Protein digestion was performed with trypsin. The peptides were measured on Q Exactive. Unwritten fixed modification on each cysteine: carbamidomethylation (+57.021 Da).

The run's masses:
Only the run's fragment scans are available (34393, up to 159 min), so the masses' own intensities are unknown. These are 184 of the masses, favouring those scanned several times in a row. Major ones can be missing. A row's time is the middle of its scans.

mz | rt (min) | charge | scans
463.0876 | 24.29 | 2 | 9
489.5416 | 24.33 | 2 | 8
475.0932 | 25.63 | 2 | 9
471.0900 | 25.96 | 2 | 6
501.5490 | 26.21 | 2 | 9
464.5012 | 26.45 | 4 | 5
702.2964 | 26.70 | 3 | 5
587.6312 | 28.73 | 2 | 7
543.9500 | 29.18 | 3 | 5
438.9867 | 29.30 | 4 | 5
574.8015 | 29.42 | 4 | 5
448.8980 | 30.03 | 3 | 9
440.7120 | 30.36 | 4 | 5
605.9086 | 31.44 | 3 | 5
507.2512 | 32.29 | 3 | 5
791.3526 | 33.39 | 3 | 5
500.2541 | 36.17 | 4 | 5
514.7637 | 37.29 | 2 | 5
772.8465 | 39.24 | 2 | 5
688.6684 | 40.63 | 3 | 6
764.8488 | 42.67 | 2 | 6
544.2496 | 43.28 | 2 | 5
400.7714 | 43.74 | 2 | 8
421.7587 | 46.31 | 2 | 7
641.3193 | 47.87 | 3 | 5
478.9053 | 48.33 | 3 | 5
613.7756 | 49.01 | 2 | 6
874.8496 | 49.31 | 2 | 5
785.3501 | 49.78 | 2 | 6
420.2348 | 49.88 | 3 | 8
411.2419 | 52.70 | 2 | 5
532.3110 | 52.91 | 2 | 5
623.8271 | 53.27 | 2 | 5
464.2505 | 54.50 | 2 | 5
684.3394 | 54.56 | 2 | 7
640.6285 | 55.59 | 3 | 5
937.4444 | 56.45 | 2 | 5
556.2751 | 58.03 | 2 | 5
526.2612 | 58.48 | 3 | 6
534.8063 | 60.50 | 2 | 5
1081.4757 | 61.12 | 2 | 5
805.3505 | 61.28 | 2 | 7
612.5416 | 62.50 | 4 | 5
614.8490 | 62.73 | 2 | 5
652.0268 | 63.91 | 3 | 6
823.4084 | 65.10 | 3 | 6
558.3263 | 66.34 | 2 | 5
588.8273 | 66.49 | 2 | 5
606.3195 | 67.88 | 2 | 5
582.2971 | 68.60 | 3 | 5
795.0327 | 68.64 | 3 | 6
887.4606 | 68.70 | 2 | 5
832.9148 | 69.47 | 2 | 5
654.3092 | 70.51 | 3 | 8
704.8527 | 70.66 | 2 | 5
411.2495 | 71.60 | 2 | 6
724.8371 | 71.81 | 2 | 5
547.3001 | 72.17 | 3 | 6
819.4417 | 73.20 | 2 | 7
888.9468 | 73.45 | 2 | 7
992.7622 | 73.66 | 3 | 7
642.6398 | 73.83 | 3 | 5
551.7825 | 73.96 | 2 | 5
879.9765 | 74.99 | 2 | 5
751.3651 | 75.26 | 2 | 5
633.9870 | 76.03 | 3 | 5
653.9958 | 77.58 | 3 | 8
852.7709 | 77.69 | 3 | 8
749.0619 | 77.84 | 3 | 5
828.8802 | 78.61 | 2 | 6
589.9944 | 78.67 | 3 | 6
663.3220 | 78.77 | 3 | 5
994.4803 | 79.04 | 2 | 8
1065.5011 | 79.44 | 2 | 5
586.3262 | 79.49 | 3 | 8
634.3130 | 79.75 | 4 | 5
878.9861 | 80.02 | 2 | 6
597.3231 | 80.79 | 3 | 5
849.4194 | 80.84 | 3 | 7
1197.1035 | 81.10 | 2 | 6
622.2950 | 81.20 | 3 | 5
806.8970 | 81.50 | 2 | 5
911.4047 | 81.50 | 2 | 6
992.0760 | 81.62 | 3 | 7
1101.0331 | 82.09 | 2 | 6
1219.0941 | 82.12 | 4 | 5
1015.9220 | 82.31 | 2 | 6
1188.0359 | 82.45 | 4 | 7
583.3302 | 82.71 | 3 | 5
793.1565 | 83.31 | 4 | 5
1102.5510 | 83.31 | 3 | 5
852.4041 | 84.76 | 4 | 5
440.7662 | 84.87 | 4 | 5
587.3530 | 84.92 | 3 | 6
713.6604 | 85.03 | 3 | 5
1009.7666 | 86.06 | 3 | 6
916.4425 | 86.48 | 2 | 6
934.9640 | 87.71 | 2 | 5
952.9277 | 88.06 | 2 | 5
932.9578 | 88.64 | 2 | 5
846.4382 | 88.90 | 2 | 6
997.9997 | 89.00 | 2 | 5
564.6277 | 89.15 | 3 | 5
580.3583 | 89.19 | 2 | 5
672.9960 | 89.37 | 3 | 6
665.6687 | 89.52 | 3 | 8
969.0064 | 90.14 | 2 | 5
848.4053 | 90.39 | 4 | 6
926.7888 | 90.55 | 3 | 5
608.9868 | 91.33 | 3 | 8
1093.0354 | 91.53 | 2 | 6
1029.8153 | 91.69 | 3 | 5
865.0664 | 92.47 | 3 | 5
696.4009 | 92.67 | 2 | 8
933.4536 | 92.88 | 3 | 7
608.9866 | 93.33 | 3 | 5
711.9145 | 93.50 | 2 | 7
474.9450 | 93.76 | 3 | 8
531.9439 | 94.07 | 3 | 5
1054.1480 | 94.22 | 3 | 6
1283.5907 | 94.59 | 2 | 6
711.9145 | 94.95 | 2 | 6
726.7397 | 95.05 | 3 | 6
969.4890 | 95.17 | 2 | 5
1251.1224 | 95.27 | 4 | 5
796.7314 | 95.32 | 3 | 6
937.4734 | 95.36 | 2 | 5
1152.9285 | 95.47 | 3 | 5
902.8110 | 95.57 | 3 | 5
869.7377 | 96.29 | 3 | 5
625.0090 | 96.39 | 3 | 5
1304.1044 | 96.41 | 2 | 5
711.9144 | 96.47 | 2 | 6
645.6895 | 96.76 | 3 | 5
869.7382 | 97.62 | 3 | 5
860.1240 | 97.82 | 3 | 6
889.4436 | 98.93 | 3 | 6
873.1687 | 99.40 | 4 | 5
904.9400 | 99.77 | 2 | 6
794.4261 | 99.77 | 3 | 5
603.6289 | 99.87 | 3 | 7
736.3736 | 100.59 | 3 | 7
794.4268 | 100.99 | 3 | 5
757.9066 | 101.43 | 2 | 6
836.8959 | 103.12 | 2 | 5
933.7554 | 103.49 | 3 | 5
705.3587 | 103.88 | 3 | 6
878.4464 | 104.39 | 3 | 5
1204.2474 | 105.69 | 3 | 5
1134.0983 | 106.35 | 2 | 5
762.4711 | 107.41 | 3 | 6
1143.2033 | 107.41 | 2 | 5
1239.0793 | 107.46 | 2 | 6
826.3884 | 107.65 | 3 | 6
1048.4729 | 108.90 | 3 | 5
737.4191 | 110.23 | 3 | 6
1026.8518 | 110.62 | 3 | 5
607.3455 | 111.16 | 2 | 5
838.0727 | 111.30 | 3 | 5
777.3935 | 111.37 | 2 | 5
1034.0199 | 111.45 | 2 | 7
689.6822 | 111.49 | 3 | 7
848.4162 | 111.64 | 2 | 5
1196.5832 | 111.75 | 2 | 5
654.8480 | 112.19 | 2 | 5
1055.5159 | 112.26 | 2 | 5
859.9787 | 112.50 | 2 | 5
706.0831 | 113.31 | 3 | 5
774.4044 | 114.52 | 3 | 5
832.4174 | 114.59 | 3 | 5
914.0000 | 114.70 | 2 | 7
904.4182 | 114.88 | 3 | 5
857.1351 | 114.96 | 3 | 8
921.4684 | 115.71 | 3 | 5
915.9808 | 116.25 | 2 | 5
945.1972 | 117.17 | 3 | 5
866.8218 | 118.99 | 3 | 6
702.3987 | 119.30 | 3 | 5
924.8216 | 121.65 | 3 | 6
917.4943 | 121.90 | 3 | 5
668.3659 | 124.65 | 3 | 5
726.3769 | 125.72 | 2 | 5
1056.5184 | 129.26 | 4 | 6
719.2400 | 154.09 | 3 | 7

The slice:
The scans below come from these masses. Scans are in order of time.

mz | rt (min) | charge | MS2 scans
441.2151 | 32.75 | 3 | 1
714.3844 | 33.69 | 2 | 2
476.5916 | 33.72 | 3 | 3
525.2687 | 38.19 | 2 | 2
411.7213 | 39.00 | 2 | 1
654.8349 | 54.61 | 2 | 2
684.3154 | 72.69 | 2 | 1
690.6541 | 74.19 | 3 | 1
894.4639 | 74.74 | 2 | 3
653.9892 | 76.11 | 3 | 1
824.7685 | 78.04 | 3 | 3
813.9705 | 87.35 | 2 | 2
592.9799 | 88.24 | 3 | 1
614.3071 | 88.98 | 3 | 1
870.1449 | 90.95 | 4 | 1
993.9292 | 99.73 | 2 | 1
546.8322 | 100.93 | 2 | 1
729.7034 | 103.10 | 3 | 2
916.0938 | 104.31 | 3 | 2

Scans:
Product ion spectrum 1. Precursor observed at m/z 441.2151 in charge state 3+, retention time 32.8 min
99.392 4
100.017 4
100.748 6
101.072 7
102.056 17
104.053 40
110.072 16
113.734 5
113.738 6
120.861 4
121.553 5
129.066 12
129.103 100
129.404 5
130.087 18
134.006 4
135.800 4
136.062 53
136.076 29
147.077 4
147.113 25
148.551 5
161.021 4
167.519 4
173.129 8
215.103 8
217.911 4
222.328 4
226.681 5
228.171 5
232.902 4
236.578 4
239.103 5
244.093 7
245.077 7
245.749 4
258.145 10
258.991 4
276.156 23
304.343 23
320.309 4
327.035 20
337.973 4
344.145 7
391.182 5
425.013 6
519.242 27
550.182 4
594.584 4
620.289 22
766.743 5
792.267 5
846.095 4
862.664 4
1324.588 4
ID: VKVDEMTGADEK
ID confidence: probable
Peak assignments: 102.056 Imm-E, 104.053 Imm-M, 129.103 y1-H2O, 130.087 y1-NH3, 147.113 y1, 228.171 b2, 244.093 internal-GAD, 258.145 y2-H2O, 276.156 y2, 344.145 internal-VDE, 391.182 y3, 519.242 y5, 620.289 y6

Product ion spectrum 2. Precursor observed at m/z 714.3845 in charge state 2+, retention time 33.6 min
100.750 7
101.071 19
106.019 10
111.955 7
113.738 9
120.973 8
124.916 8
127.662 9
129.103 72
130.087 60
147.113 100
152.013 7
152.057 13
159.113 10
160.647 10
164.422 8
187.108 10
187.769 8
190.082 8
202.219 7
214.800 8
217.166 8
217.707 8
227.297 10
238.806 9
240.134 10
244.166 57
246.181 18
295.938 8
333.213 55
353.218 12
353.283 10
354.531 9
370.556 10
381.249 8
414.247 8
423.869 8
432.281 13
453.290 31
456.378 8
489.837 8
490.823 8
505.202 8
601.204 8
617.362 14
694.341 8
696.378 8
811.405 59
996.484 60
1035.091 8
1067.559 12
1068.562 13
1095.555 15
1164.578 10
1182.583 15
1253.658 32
ID: RLGSPNADGQVSVK
ID confidence: confident
Peak assignments: 101.071 Imm-Q, 129.103 y1-H2O, 130.087 y1-NH3, 147.113 y1, 159.113 internal-VS-CO, 187.108 internal-VS, 246.181 y2, 333.213 y3, 414.247 b4, 432.281 y4, 617.362 y6, 696.378 b7, 811.405 b8, 996.484 b10, 1067.559 a11, 1068.562 a11 13C, 1095.555 b11, 1164.578 b12-H2O, 1182.583 b12, 1253.658 y13-H2O

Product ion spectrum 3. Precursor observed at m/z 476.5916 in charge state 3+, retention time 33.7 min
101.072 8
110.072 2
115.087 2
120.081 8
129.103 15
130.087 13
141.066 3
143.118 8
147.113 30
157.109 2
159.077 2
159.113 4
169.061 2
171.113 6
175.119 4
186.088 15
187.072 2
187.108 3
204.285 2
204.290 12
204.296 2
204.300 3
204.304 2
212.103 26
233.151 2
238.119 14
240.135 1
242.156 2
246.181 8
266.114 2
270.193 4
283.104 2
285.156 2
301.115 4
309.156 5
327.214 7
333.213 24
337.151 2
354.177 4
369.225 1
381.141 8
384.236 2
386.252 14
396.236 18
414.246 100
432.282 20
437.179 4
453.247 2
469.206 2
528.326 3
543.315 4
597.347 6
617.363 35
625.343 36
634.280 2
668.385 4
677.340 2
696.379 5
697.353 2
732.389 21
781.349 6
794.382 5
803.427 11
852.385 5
The same neutral mass as scan 2, at another charge and at about the same time. The peaks in common include that scan's b4, b7, y1, y2, y3, y4 and y6.
ID: RLGSPNADGQVSVK
ID confidence: confident
Peak assignments: 101.072 Imm-Q, 129.103 y1-H2O, 130.087 y1-NH3, 143.118 internal-LG-CO, 147.113 y1, 159.077 internal-AD-CO, 159.113 internal-VS-CO, 171.113 internal-LG, 186.088 internal-NA, 187.072 internal-AD, 187.108 internal-VS, 212.103 internal-PN, 246.181 y2, 270.193 b2, 285.156 internal-GQV, 301.115 internal-NAD, 327.214 b3, 333.213 y3, 386.252 a4, 396.236 b4-H2O, 414.246 b4, 432.282 y4, 543.315 y5-NH3, 597.347 a6, 617.363 y6, 625.343 b6, 668.385 a7, 696.379 b7, 732.389 y7, 794.382 b8-NH3, 803.427 y8

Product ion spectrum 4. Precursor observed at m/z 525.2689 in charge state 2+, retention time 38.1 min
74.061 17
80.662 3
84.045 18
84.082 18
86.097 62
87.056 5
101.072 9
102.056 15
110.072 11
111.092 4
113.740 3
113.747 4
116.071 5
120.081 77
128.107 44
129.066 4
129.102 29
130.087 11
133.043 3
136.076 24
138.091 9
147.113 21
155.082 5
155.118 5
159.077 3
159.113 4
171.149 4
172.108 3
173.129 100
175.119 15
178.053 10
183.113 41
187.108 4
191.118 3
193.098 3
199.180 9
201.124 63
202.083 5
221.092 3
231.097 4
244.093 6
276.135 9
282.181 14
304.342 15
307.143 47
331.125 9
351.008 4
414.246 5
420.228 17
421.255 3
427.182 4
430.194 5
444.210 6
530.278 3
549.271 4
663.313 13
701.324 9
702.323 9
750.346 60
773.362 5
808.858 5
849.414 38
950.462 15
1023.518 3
ID: VTVSNELCK
ID confidence: confident
Peak assignments: 74.061 Imm-T, 84.045 Imm-E-H2O, 84.082 Imm-K-NH3, 86.097 Imm-L/I, 87.056 Imm-N, 102.056 Imm-E, 129.102 y1-H2O, 130.087 y1-NH3, 133.043 Imm-C(cam), 147.113 y1, 159.113 internal-VS-CO, 173.129 a2, 183.113 b2-H2O, 187.108 internal-VS, 201.124 b2, 202.083 internal-SN, 244.093 internal-NE, 282.181 b3-H2O, 307.143 y2, 331.125 internal-SNE, 420.228 y3, 430.194 internal-VSNE, 444.210 internal-SNEL, 549.271 y4, 663.313 y5, 750.346 y6, 849.414 y7, 950.462 y8

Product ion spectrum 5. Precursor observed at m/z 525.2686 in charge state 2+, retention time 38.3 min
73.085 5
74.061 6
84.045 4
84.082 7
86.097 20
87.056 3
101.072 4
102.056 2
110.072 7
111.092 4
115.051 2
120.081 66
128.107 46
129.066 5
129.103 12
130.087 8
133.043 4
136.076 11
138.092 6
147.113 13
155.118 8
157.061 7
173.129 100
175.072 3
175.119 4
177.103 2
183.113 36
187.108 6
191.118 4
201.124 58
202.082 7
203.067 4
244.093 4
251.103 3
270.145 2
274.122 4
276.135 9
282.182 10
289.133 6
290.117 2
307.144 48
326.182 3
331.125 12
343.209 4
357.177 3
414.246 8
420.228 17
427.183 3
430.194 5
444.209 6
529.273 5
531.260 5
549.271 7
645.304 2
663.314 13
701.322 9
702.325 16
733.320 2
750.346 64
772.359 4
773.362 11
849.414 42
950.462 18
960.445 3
Same precursor as scan 4 and at about the same time. The peaks in common include that scan's y1, y2, y3, y4, y5, y6, y7 and y8.
ID: VTVSNELCK
ID confidence: confident
Peak assignments: 74.061 Imm-T, 84.045 Imm-E-H2O, 84.082 Imm-K-NH3, 86.097 Imm-L/I, 87.056 Imm-N, 102.056 Imm-E, 129.103 y1-H2O, 130.087 y1-NH3, 133.043 Imm-C(cam), 147.113 y1, 173.129 a2, 183.113 b2-H2O, 187.108 internal-VS, 201.124 b2, 202.082 internal-SN, 244.093 internal-NE, 274.122 internal-LC, 282.182 b3-H2O, 289.133 y2-H2O, 290.117 y2-NH3, 307.144 y2, 331.125 internal-SNE, 357.177 internal-NEL, 420.228 y3, 430.194 internal-VSNE, 444.209 internal-SNEL, 531.260 y4-H2O, 549.271 y4, 645.304 y5-H2O, 663.314 y5, 733.320 y6-NH3, 750.346 y6, 849.414 y7, 950.462 y8

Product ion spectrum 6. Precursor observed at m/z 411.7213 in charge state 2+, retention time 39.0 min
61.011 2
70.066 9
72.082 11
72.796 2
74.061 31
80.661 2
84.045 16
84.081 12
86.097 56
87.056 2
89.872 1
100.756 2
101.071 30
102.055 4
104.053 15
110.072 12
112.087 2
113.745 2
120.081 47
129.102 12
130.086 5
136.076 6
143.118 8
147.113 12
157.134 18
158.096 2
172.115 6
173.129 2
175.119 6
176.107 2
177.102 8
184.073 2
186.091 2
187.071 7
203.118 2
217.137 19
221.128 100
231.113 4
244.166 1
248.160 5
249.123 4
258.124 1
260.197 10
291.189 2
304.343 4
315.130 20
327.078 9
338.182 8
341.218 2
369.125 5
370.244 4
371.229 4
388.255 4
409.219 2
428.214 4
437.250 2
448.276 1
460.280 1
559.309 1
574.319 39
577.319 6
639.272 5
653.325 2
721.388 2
ID: TFGEQLK
ID confidence: probable
Peak assignments: 74.061 a1, 84.045 Imm-E-H2O, 84.081 Imm-K-NH3, 86.097 Imm-L/I, 101.071 Imm-Q, 102.055 Imm-E, 120.081 Imm-F, 129.102 y1-H2O, 130.086 y1-NH3, 147.113 y1, 187.071 internal-GE, 221.128 a2, 231.113 b2-H2O, 249.123 b2, 260.197 y2, 315.130 internal-GEQ, 370.244 y3-H2O, 371.229 y3-NH3, 388.255 y3, 428.214 internal-GEQL, 574.319 y5, 721.388 y6

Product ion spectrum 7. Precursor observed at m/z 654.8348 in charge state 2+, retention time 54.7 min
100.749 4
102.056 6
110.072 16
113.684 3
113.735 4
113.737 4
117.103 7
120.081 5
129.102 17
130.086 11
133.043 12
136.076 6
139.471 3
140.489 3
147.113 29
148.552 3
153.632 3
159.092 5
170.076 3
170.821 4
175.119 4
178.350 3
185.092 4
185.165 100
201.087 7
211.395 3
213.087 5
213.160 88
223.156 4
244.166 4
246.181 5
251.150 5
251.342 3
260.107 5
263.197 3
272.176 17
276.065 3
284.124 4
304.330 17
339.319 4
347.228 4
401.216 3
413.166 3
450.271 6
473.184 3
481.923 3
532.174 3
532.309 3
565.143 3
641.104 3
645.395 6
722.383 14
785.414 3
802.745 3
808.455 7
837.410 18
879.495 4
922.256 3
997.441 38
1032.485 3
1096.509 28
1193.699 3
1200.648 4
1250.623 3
ID: VLVCDNGTGFVK
ID confidence: confident
Peak assignments: 120.081 Imm-F, 129.102 y1-H2O, 130.086 y1-NH3, 133.043 Imm-C(cam), 147.113 y1, 185.165 a2, 213.160 b2, 246.181 y2, 260.107 internal-VC, 276.065 internal-CD, 450.271 y4, 722.383 y7, 837.410 y8, 997.441 y9, 1096.509 y10
Probably co-isolated: ETAEAYLGQTVK, 2+, precursor 655.34. Ions: 347.228 y3, 532.309 y5, 645.395 y6, 808.455 y7, 879.495 y8

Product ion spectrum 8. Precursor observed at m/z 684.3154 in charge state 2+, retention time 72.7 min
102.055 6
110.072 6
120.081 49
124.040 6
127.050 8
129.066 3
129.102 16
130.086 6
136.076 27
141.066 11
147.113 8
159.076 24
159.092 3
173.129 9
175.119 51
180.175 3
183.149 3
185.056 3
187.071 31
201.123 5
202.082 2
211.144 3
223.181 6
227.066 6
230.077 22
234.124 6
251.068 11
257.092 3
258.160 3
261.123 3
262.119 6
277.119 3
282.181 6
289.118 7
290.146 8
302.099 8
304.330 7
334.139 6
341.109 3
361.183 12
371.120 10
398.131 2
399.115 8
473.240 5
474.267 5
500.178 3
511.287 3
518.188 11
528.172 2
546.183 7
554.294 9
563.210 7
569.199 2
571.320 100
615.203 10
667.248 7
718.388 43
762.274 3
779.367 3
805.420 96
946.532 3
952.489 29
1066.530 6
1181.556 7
ID: GEDNFSFPLADR
ID confidence: confident
Peak assignments: 102.055 Imm-E, 120.081 Imm-F, 159.076 a2, 175.119 y1, 183.149 internal-PL-CO, 187.071 b2, 202.082 internal-DN-CO, 211.144 internal-PL, 230.077 internal-DN, 234.124 internal-NF-CO, 262.119 internal-NF, 282.181 internal-PLA, 290.146 y2, 302.099 b3, 361.183 y3, 398.131 b4-H2O, 399.115 b4-NH3, 474.267 y4, 546.183 b5-NH3, 554.294 y5-NH3, 563.210 b5, 571.320 y5, 718.388 y6, 805.420 y7, 952.489 y8, 1066.530 y9, 1181.556 y10

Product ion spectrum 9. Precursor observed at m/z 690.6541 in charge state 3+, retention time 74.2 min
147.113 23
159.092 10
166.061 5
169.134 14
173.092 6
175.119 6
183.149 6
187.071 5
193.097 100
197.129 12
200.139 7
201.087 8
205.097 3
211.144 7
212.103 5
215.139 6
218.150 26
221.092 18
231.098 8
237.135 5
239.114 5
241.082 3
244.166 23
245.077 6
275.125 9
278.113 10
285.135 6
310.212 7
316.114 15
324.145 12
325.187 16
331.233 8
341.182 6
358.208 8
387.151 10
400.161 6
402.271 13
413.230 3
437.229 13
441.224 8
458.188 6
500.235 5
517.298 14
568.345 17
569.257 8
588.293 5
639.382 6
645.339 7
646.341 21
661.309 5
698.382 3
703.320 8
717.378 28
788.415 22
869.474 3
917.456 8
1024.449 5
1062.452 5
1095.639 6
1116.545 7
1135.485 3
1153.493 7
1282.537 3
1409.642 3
ID: GYGFVHFDTEEAAEDAIAK
ID confidence: confident
Peak assignments: 147.113 y1, 173.092 internal-EA-CO, 187.071 internal-DA, 193.097 a2, 200.139 y2-H2O, 201.087 internal-EA, 205.097 internal-GF, 218.150 y2, 221.092 b2, 231.098 internal-TE, 237.135 internal-VH, 245.077 internal-ED, 278.113 b3, 285.135 internal-HF, 316.114 internal-AED, 331.233 y3, 387.151 internal-AAED, 400.161 internal-HFD, 402.271 y4, 441.224 internal-GFVH, 517.298 y5, 646.341 y6, 661.309 b6, 717.378 y7, 788.415 y8, 917.456 y9, 1024.449 b9, 1135.485 b10-H2O, 1153.493 b10, 1282.537 b11, 1409.642 y13

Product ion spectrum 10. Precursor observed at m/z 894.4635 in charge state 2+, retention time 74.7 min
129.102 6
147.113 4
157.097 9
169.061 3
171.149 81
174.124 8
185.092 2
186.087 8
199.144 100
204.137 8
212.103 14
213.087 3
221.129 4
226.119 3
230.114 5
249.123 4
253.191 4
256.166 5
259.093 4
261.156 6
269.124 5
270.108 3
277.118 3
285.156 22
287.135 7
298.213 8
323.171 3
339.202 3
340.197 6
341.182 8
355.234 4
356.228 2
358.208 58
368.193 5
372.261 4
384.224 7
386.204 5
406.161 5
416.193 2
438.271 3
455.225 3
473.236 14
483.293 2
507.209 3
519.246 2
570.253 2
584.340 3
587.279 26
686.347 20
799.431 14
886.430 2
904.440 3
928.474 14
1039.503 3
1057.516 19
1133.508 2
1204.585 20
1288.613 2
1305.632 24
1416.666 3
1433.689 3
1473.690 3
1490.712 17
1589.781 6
ID: no peptide assigned

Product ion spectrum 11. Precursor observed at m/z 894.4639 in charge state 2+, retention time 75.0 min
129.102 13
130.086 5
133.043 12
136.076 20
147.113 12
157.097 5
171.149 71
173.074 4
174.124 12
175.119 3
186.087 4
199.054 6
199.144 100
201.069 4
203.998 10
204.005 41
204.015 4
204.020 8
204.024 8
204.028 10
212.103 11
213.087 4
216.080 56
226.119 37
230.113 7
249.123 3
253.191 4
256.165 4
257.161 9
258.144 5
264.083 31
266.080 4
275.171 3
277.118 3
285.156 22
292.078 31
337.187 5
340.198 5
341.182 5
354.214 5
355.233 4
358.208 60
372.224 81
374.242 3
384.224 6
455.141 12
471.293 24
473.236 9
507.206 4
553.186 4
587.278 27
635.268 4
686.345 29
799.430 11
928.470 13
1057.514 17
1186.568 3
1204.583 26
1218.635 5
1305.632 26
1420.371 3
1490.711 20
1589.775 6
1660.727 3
ID: no confident match

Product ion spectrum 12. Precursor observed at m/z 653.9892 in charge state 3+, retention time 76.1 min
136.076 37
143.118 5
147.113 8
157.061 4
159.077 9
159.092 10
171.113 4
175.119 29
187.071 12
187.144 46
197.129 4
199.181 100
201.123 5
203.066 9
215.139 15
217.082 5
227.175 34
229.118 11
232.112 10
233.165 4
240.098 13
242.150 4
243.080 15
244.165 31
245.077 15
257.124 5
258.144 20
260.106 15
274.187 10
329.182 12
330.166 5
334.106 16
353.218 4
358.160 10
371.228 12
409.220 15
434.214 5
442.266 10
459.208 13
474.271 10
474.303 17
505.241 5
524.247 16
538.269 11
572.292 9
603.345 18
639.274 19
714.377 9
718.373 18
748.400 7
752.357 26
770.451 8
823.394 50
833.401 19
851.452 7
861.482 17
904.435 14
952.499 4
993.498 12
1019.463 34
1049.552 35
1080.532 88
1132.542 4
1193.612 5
ID: TLDEIQQLDADDESLVR
ID confidence: confident
Peak assignments: 175.119 y1, 187.144 a2, 197.129 b2-H2O, 215.139 b2, 274.187 y2, 330.166 b3, 358.160 internal-LDE, 459.208 b4, 474.303 y4, 572.292 b5, 603.345 y5, 718.373 y6, 833.401 y7, 904.435 y8, 1019.463 y9, 1132.542 y10
Probably co-isolated: IISGLAIDDFSR, 2+, precursor 653.85. Ions: 227.175 b2, 371.228 b4, 409.220 y3, 524.247 y4, 639.274 y5, 752.357 y6, 823.394 y7, 993.498 y9, 1080.532 y10, 1193.612 y11

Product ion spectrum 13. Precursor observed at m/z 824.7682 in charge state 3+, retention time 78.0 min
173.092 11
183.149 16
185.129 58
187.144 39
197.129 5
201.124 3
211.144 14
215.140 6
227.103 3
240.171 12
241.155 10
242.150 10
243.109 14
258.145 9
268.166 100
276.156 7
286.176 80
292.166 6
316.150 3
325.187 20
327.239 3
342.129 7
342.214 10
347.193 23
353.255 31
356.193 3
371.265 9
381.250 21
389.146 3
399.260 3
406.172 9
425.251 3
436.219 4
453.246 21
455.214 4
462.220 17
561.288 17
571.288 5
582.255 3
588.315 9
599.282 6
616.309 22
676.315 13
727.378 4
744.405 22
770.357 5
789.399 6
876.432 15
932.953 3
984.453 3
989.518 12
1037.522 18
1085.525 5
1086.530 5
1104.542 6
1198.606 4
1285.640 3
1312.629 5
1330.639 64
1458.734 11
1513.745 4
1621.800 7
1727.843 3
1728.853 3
ID: IATIPLNQYKPEDISLDVDAEK
ID confidence: confident
Peak assignments: 173.092 internal-AT, 183.149 internal-IP-CO, 185.129 b2, 187.144 internal-TI-CO, 197.129 internal-TI-H2O, 201.124 internal-IS, 211.144 internal-IP, 215.140 internal-TI, 227.103 internal-PE, 243.109 internal-NQ, 258.145 y2-H2O, 268.166 b3-H2O, 276.156 y2, 286.176 b3, 292.166 internal-YK, 316.150 internal-DIS, 325.187 internal-PLN, 342.129 internal-PED, 347.193 y3, 356.193 internal-LNQ, 371.265 a4, 381.250 b4-H2O, 399.260 b4, 406.172 internal-NQY, 453.246 internal-PLNQ, 455.214 internal-PEDI, 462.220 y4, 561.288 y5, 616.309 internal-PLNQY, 676.315 y6, 744.405 internal-PLNQYK, 789.399 y7, 876.432 y8, 989.518 y9, 1037.522 y18²⁺, 1086.530 y10-H2O, 1104.542 y10, 1312.629 y12-H2O, 1330.639 y12, 1458.734 y13, 1621.800 y14

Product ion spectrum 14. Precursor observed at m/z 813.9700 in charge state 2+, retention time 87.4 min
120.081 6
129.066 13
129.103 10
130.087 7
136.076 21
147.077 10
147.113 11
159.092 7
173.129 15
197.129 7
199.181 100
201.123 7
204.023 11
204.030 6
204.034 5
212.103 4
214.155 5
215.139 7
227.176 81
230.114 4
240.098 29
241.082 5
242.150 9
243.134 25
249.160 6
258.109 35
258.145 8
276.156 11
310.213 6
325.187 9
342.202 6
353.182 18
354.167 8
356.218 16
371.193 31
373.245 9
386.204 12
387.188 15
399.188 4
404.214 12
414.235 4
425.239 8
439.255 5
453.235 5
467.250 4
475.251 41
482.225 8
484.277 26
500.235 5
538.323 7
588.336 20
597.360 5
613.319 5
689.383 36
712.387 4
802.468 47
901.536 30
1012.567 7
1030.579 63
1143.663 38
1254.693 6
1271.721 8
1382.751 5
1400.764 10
ID: LLEQIEVLTLAQEK
ID confidence: confident
Peak assignments: 129.103 y1-H2O, 130.087 y1-NH3, 147.113 y1, 197.129 internal-LT-H2O, 199.181 a2, 214.155 internal-QI-CO, 215.139 internal-LT, 227.176 b2, 230.114 internal-EQ-CO, 240.098 internal-EQ-H2O, 242.150 internal-QI, 243.134 internal-LE, 258.109 internal-EQ, 258.145 y2-H2O, 276.156 y2, 342.202 internal-IEV, 353.182 internal-LEQ-H2O, 356.218 b3, 371.193 internal-LEQ, 386.204 y3-H2O, 387.188 y3-NH3, 404.214 y3, 414.235 internal-TLAQ, 467.250 b4-NH3, 475.251 y4, 484.277 b4, 500.235 internal-EQIE, 588.336 y5, 597.360 b5, 689.383 y6, 802.468 y7, 901.536 y8, 1012.567 y9-H2O, 1030.579 y9, 1143.663 y10, 1254.693 y11-NH3, 1271.721 y11, 1382.751 y12-H2O, 1400.764 y12

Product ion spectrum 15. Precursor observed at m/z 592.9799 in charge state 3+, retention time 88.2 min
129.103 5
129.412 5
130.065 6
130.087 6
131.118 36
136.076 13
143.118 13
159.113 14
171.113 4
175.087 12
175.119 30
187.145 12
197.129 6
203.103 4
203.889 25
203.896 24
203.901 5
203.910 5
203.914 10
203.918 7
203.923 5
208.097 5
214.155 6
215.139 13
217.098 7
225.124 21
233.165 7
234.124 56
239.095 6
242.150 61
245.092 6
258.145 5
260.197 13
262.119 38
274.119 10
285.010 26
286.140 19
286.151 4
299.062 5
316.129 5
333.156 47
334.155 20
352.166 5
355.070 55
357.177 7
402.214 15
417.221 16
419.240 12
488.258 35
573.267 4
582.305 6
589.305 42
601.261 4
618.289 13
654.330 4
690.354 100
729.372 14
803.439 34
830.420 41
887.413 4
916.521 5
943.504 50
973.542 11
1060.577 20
ID: NFAVDAVSGLITTANQR
ID confidence: confident
Peak assignments: 143.118 internal-AV-CO, 171.113 internal-AV, 175.119 y1, 187.145 internal-IT-CO, 197.129 internal-IT-H2O, 203.103 internal-TT, 215.139 internal-IT, 234.124 a2, 245.092 b2-NH3, 258.145 internal-AVS, 262.119 b2, 286.140 internal-AVD, 286.151 y2-NH3, 316.129 b3-NH3, 333.156 b3, 357.177 internal-AVDA, 417.221 y3, 488.258 y4, 589.305 y5, 601.261 b6-NH3, 618.289 b6, 690.354 y6, 803.439 y7, 916.521 y8, 973.542 y9, 1060.577 y10

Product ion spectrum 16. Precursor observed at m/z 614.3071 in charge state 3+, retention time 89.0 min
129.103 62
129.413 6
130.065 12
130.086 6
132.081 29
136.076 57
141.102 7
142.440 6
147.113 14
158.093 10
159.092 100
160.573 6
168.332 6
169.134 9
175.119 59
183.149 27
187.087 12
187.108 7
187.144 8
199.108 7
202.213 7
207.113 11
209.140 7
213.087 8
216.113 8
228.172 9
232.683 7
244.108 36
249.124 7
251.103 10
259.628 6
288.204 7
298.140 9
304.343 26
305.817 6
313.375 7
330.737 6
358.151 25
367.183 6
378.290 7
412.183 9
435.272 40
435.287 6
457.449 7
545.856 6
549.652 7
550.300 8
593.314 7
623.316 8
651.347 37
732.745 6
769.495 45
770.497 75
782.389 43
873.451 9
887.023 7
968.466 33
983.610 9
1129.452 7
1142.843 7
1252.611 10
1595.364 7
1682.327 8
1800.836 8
ID: KVPEANSFWMTDFIR
ID confidence: confident
Peak assignments: 158.093 y1-NH3, 159.092 Imm-W, 175.119 y1, 228.172 b2, 288.204 y2, 298.140 internal-PEA, 412.183 internal-PEAN, 435.272 y3, 550.300 y4, 651.347 y5, 782.389 y6, 873.451 b8, 968.466 y7

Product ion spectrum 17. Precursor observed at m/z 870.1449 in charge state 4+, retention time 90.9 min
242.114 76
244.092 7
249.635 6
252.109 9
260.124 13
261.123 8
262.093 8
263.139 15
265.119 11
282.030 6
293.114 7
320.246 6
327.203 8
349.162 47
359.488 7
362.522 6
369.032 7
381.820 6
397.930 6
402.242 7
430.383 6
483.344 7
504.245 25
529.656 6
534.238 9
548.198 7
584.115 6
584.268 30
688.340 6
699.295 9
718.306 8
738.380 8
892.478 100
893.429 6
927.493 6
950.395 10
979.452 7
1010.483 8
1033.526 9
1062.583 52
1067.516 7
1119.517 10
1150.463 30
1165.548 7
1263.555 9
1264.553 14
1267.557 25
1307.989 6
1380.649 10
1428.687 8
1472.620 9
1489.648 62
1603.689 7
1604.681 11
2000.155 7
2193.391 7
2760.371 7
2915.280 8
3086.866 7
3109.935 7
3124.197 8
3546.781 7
ID: YPLCVRPFYTMPDPHNPELSNSYDMFMR
ID confidence: probable
Peak assignments: 261.123 b2, 349.162 internal-PHN, 534.238 b4, 584.268 y4, 688.340 internal-PHNPEL, 699.295 y5, 1033.526 b8, 1150.463 y9, 1263.555 y10, 1428.687 b11, 1472.620 y12-NH3, 1489.648 y12, 1603.689 y13, 1604.681 y13 13C

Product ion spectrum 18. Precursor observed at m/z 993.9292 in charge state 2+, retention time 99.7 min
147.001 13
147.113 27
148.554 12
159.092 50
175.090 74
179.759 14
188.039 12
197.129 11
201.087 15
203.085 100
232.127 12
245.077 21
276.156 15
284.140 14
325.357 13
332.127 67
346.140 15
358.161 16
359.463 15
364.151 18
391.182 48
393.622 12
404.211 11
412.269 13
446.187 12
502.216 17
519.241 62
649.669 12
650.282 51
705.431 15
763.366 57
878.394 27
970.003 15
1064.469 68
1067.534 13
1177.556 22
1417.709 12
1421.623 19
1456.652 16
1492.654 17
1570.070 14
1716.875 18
ID: MAEYADELWDLMQDEK
ID confidence: confident
Peak assignments: 147.113 y1, 159.092 Imm-W, 175.090 a2, 201.087 internal-AE, 203.085 b2, 245.077 internal-DE, 276.156 y2, 332.127 b3, 346.140 internal-AEY-H2O, 358.161 internal-DEL, 364.151 internal-AEY, 391.182 y3, 502.216 y4-NH3, 519.241 y4, 650.282 y5, 763.366 y6, 878.394 y7, 1064.469 y8, 1177.556 y9, 1421.623 y11, 1492.654 y12

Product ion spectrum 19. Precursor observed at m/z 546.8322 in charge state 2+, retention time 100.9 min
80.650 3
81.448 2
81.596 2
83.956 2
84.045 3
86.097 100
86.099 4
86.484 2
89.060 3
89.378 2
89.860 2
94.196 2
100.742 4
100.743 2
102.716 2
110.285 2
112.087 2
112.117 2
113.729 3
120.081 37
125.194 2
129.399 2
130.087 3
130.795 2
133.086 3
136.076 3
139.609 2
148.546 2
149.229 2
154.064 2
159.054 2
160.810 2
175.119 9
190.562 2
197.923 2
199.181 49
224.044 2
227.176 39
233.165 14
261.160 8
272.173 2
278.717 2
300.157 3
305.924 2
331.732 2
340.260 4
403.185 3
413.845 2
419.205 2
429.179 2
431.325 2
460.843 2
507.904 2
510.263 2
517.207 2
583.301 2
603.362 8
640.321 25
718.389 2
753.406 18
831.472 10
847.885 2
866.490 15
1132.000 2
ID: LLLLGFFNR
ID confidence: confident
Peak assignments: 86.097 Imm-L/I, 112.087 Imm-R-NH3, 120.081 Imm-F, 175.119 y1, 199.181 a2, 227.176 b2, 340.260 b3, 419.205 y3-NH3, 583.301 y4, 640.321 y5, 753.406 y6, 866.490 y7

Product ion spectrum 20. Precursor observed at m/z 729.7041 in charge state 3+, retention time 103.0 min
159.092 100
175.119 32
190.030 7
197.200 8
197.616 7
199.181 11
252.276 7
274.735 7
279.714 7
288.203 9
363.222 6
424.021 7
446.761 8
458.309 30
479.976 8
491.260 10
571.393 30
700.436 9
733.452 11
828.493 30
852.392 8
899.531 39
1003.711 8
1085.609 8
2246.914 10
ID: NPPTVPMDYSWAQELGLIR
ID confidence: confident
Peak assignments: 159.092 Imm-W, 175.119 y1, 288.203 y2, 458.309 y4, 491.260 b5-H2O, 571.393 y5, 700.436 y6, 828.493 y7, 852.392 b8, 899.531 y8, 1085.609 y9

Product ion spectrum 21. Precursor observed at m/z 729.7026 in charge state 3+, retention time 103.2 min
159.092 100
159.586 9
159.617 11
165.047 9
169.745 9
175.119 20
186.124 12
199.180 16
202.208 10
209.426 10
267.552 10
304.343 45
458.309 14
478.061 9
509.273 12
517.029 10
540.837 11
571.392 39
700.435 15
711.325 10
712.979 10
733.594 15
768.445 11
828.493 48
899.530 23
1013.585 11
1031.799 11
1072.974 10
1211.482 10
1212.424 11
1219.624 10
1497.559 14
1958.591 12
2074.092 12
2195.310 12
The same precursor as scan 20 and at about the same time. The peaks in common include scan 20's y1, y4, y5, y6, y7 and y8.
ID: NPPTVPMDYSWAQELGLIR
ID confidence: probable
Peak assignments: 159.092 Imm-W, 175.119 y1, 458.309 y4, 509.273 b5, 571.392 y5, 700.435 y6, 828.493 y7, 899.530 y8

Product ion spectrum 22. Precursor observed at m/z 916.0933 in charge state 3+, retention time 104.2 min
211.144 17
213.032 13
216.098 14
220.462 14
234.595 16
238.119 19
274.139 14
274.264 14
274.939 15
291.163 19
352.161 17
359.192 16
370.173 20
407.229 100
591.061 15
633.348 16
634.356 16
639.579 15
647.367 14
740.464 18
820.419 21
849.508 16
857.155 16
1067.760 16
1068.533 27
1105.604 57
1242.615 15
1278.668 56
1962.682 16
ID: TCASMQSWFPGTNPLTFADNLPYK
ID confidence: possible
Peak assignments: 370.173 internal-PGTN, 407.229 y3, 634.356 y5, 820.419 y7, 1068.533 y9, 1278.668 y11

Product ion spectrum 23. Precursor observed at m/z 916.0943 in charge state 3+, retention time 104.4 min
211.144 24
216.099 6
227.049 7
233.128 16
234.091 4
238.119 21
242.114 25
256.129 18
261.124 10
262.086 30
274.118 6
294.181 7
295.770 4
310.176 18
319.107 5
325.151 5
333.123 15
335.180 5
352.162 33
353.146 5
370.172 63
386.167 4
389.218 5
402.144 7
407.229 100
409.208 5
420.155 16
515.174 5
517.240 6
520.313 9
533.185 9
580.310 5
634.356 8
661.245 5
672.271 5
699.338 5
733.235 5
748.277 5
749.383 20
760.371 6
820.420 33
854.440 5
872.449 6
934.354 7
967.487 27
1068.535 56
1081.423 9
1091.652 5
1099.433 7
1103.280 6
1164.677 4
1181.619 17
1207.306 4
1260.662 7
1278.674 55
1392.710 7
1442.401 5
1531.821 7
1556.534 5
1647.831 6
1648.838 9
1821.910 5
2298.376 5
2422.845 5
ID: TCASMQSWFPGTNPLTFADNLPYK
ID confidence: confident
Peak assignments: 211.144 internal-PL, 216.099 internal-QS, 233.128 internal-PY-CO, 234.091 a2, 238.119 internal-PGT-H2O, 256.129 internal-PGT, 261.124 internal-PY, 262.086 b2, 274.118 internal-SW, 310.176 y2, 319.107 internal-CAS, 333.123 b3, 370.172 internal-PGTN, 389.218 y3-H2O, 402.144 b4-H2O, 407.229 y3, 420.155 b4, 520.313 y4, 533.185 b5-H2O, 580.310 internal-PGTNPL, 634.356 y5, 661.245 b6-H2O, 748.277 b7-H2O, 749.383 y6, 820.420 y7, 934.354 b8-H2O, 967.487 y8, 1068.535 y9, 1081.423 b9-H2O, 1099.433 b9, 1181.619 y10, 1260.662 y11-H2O, 1278.674 y11, 1392.710 y12, 1647.831 y15, 1648.838 y15 13C

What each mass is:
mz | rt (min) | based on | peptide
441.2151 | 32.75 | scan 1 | VKVDEMTGADEK
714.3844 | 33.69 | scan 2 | RLGSPNADGQVSVK
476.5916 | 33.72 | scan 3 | RLGSPNADGQVSVK
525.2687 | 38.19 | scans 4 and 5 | VTVSNELCK
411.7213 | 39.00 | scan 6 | TFGEQLK
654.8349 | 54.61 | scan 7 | VLVCDNGTGFVK
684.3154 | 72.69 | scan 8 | GEDNFSFPLADR
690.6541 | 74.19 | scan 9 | GYGFVHFDTEEAAEDAIAK
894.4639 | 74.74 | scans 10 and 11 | unassigned
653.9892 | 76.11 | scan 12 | TLDEIQQLDADDESLVR
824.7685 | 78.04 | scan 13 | IATIPLNQYKPEDISLDVDAEK
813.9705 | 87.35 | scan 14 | LLEQIEVLTLAQEK
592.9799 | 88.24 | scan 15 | NFAVDAVSGLITTANQR
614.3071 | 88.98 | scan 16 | KVPEANSFWMTDFIR
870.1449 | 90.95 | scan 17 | YPLCVRPFYTMPDPHNPELSNSYDMFMR
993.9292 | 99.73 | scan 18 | MAEYADELWDLMQDEK
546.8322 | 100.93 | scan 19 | LLLLGFFNR
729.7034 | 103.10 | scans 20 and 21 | NPPTVPMDYSWAQELGLIR
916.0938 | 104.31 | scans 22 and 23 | TCASMQSWFPGTNPLTFADNLPYK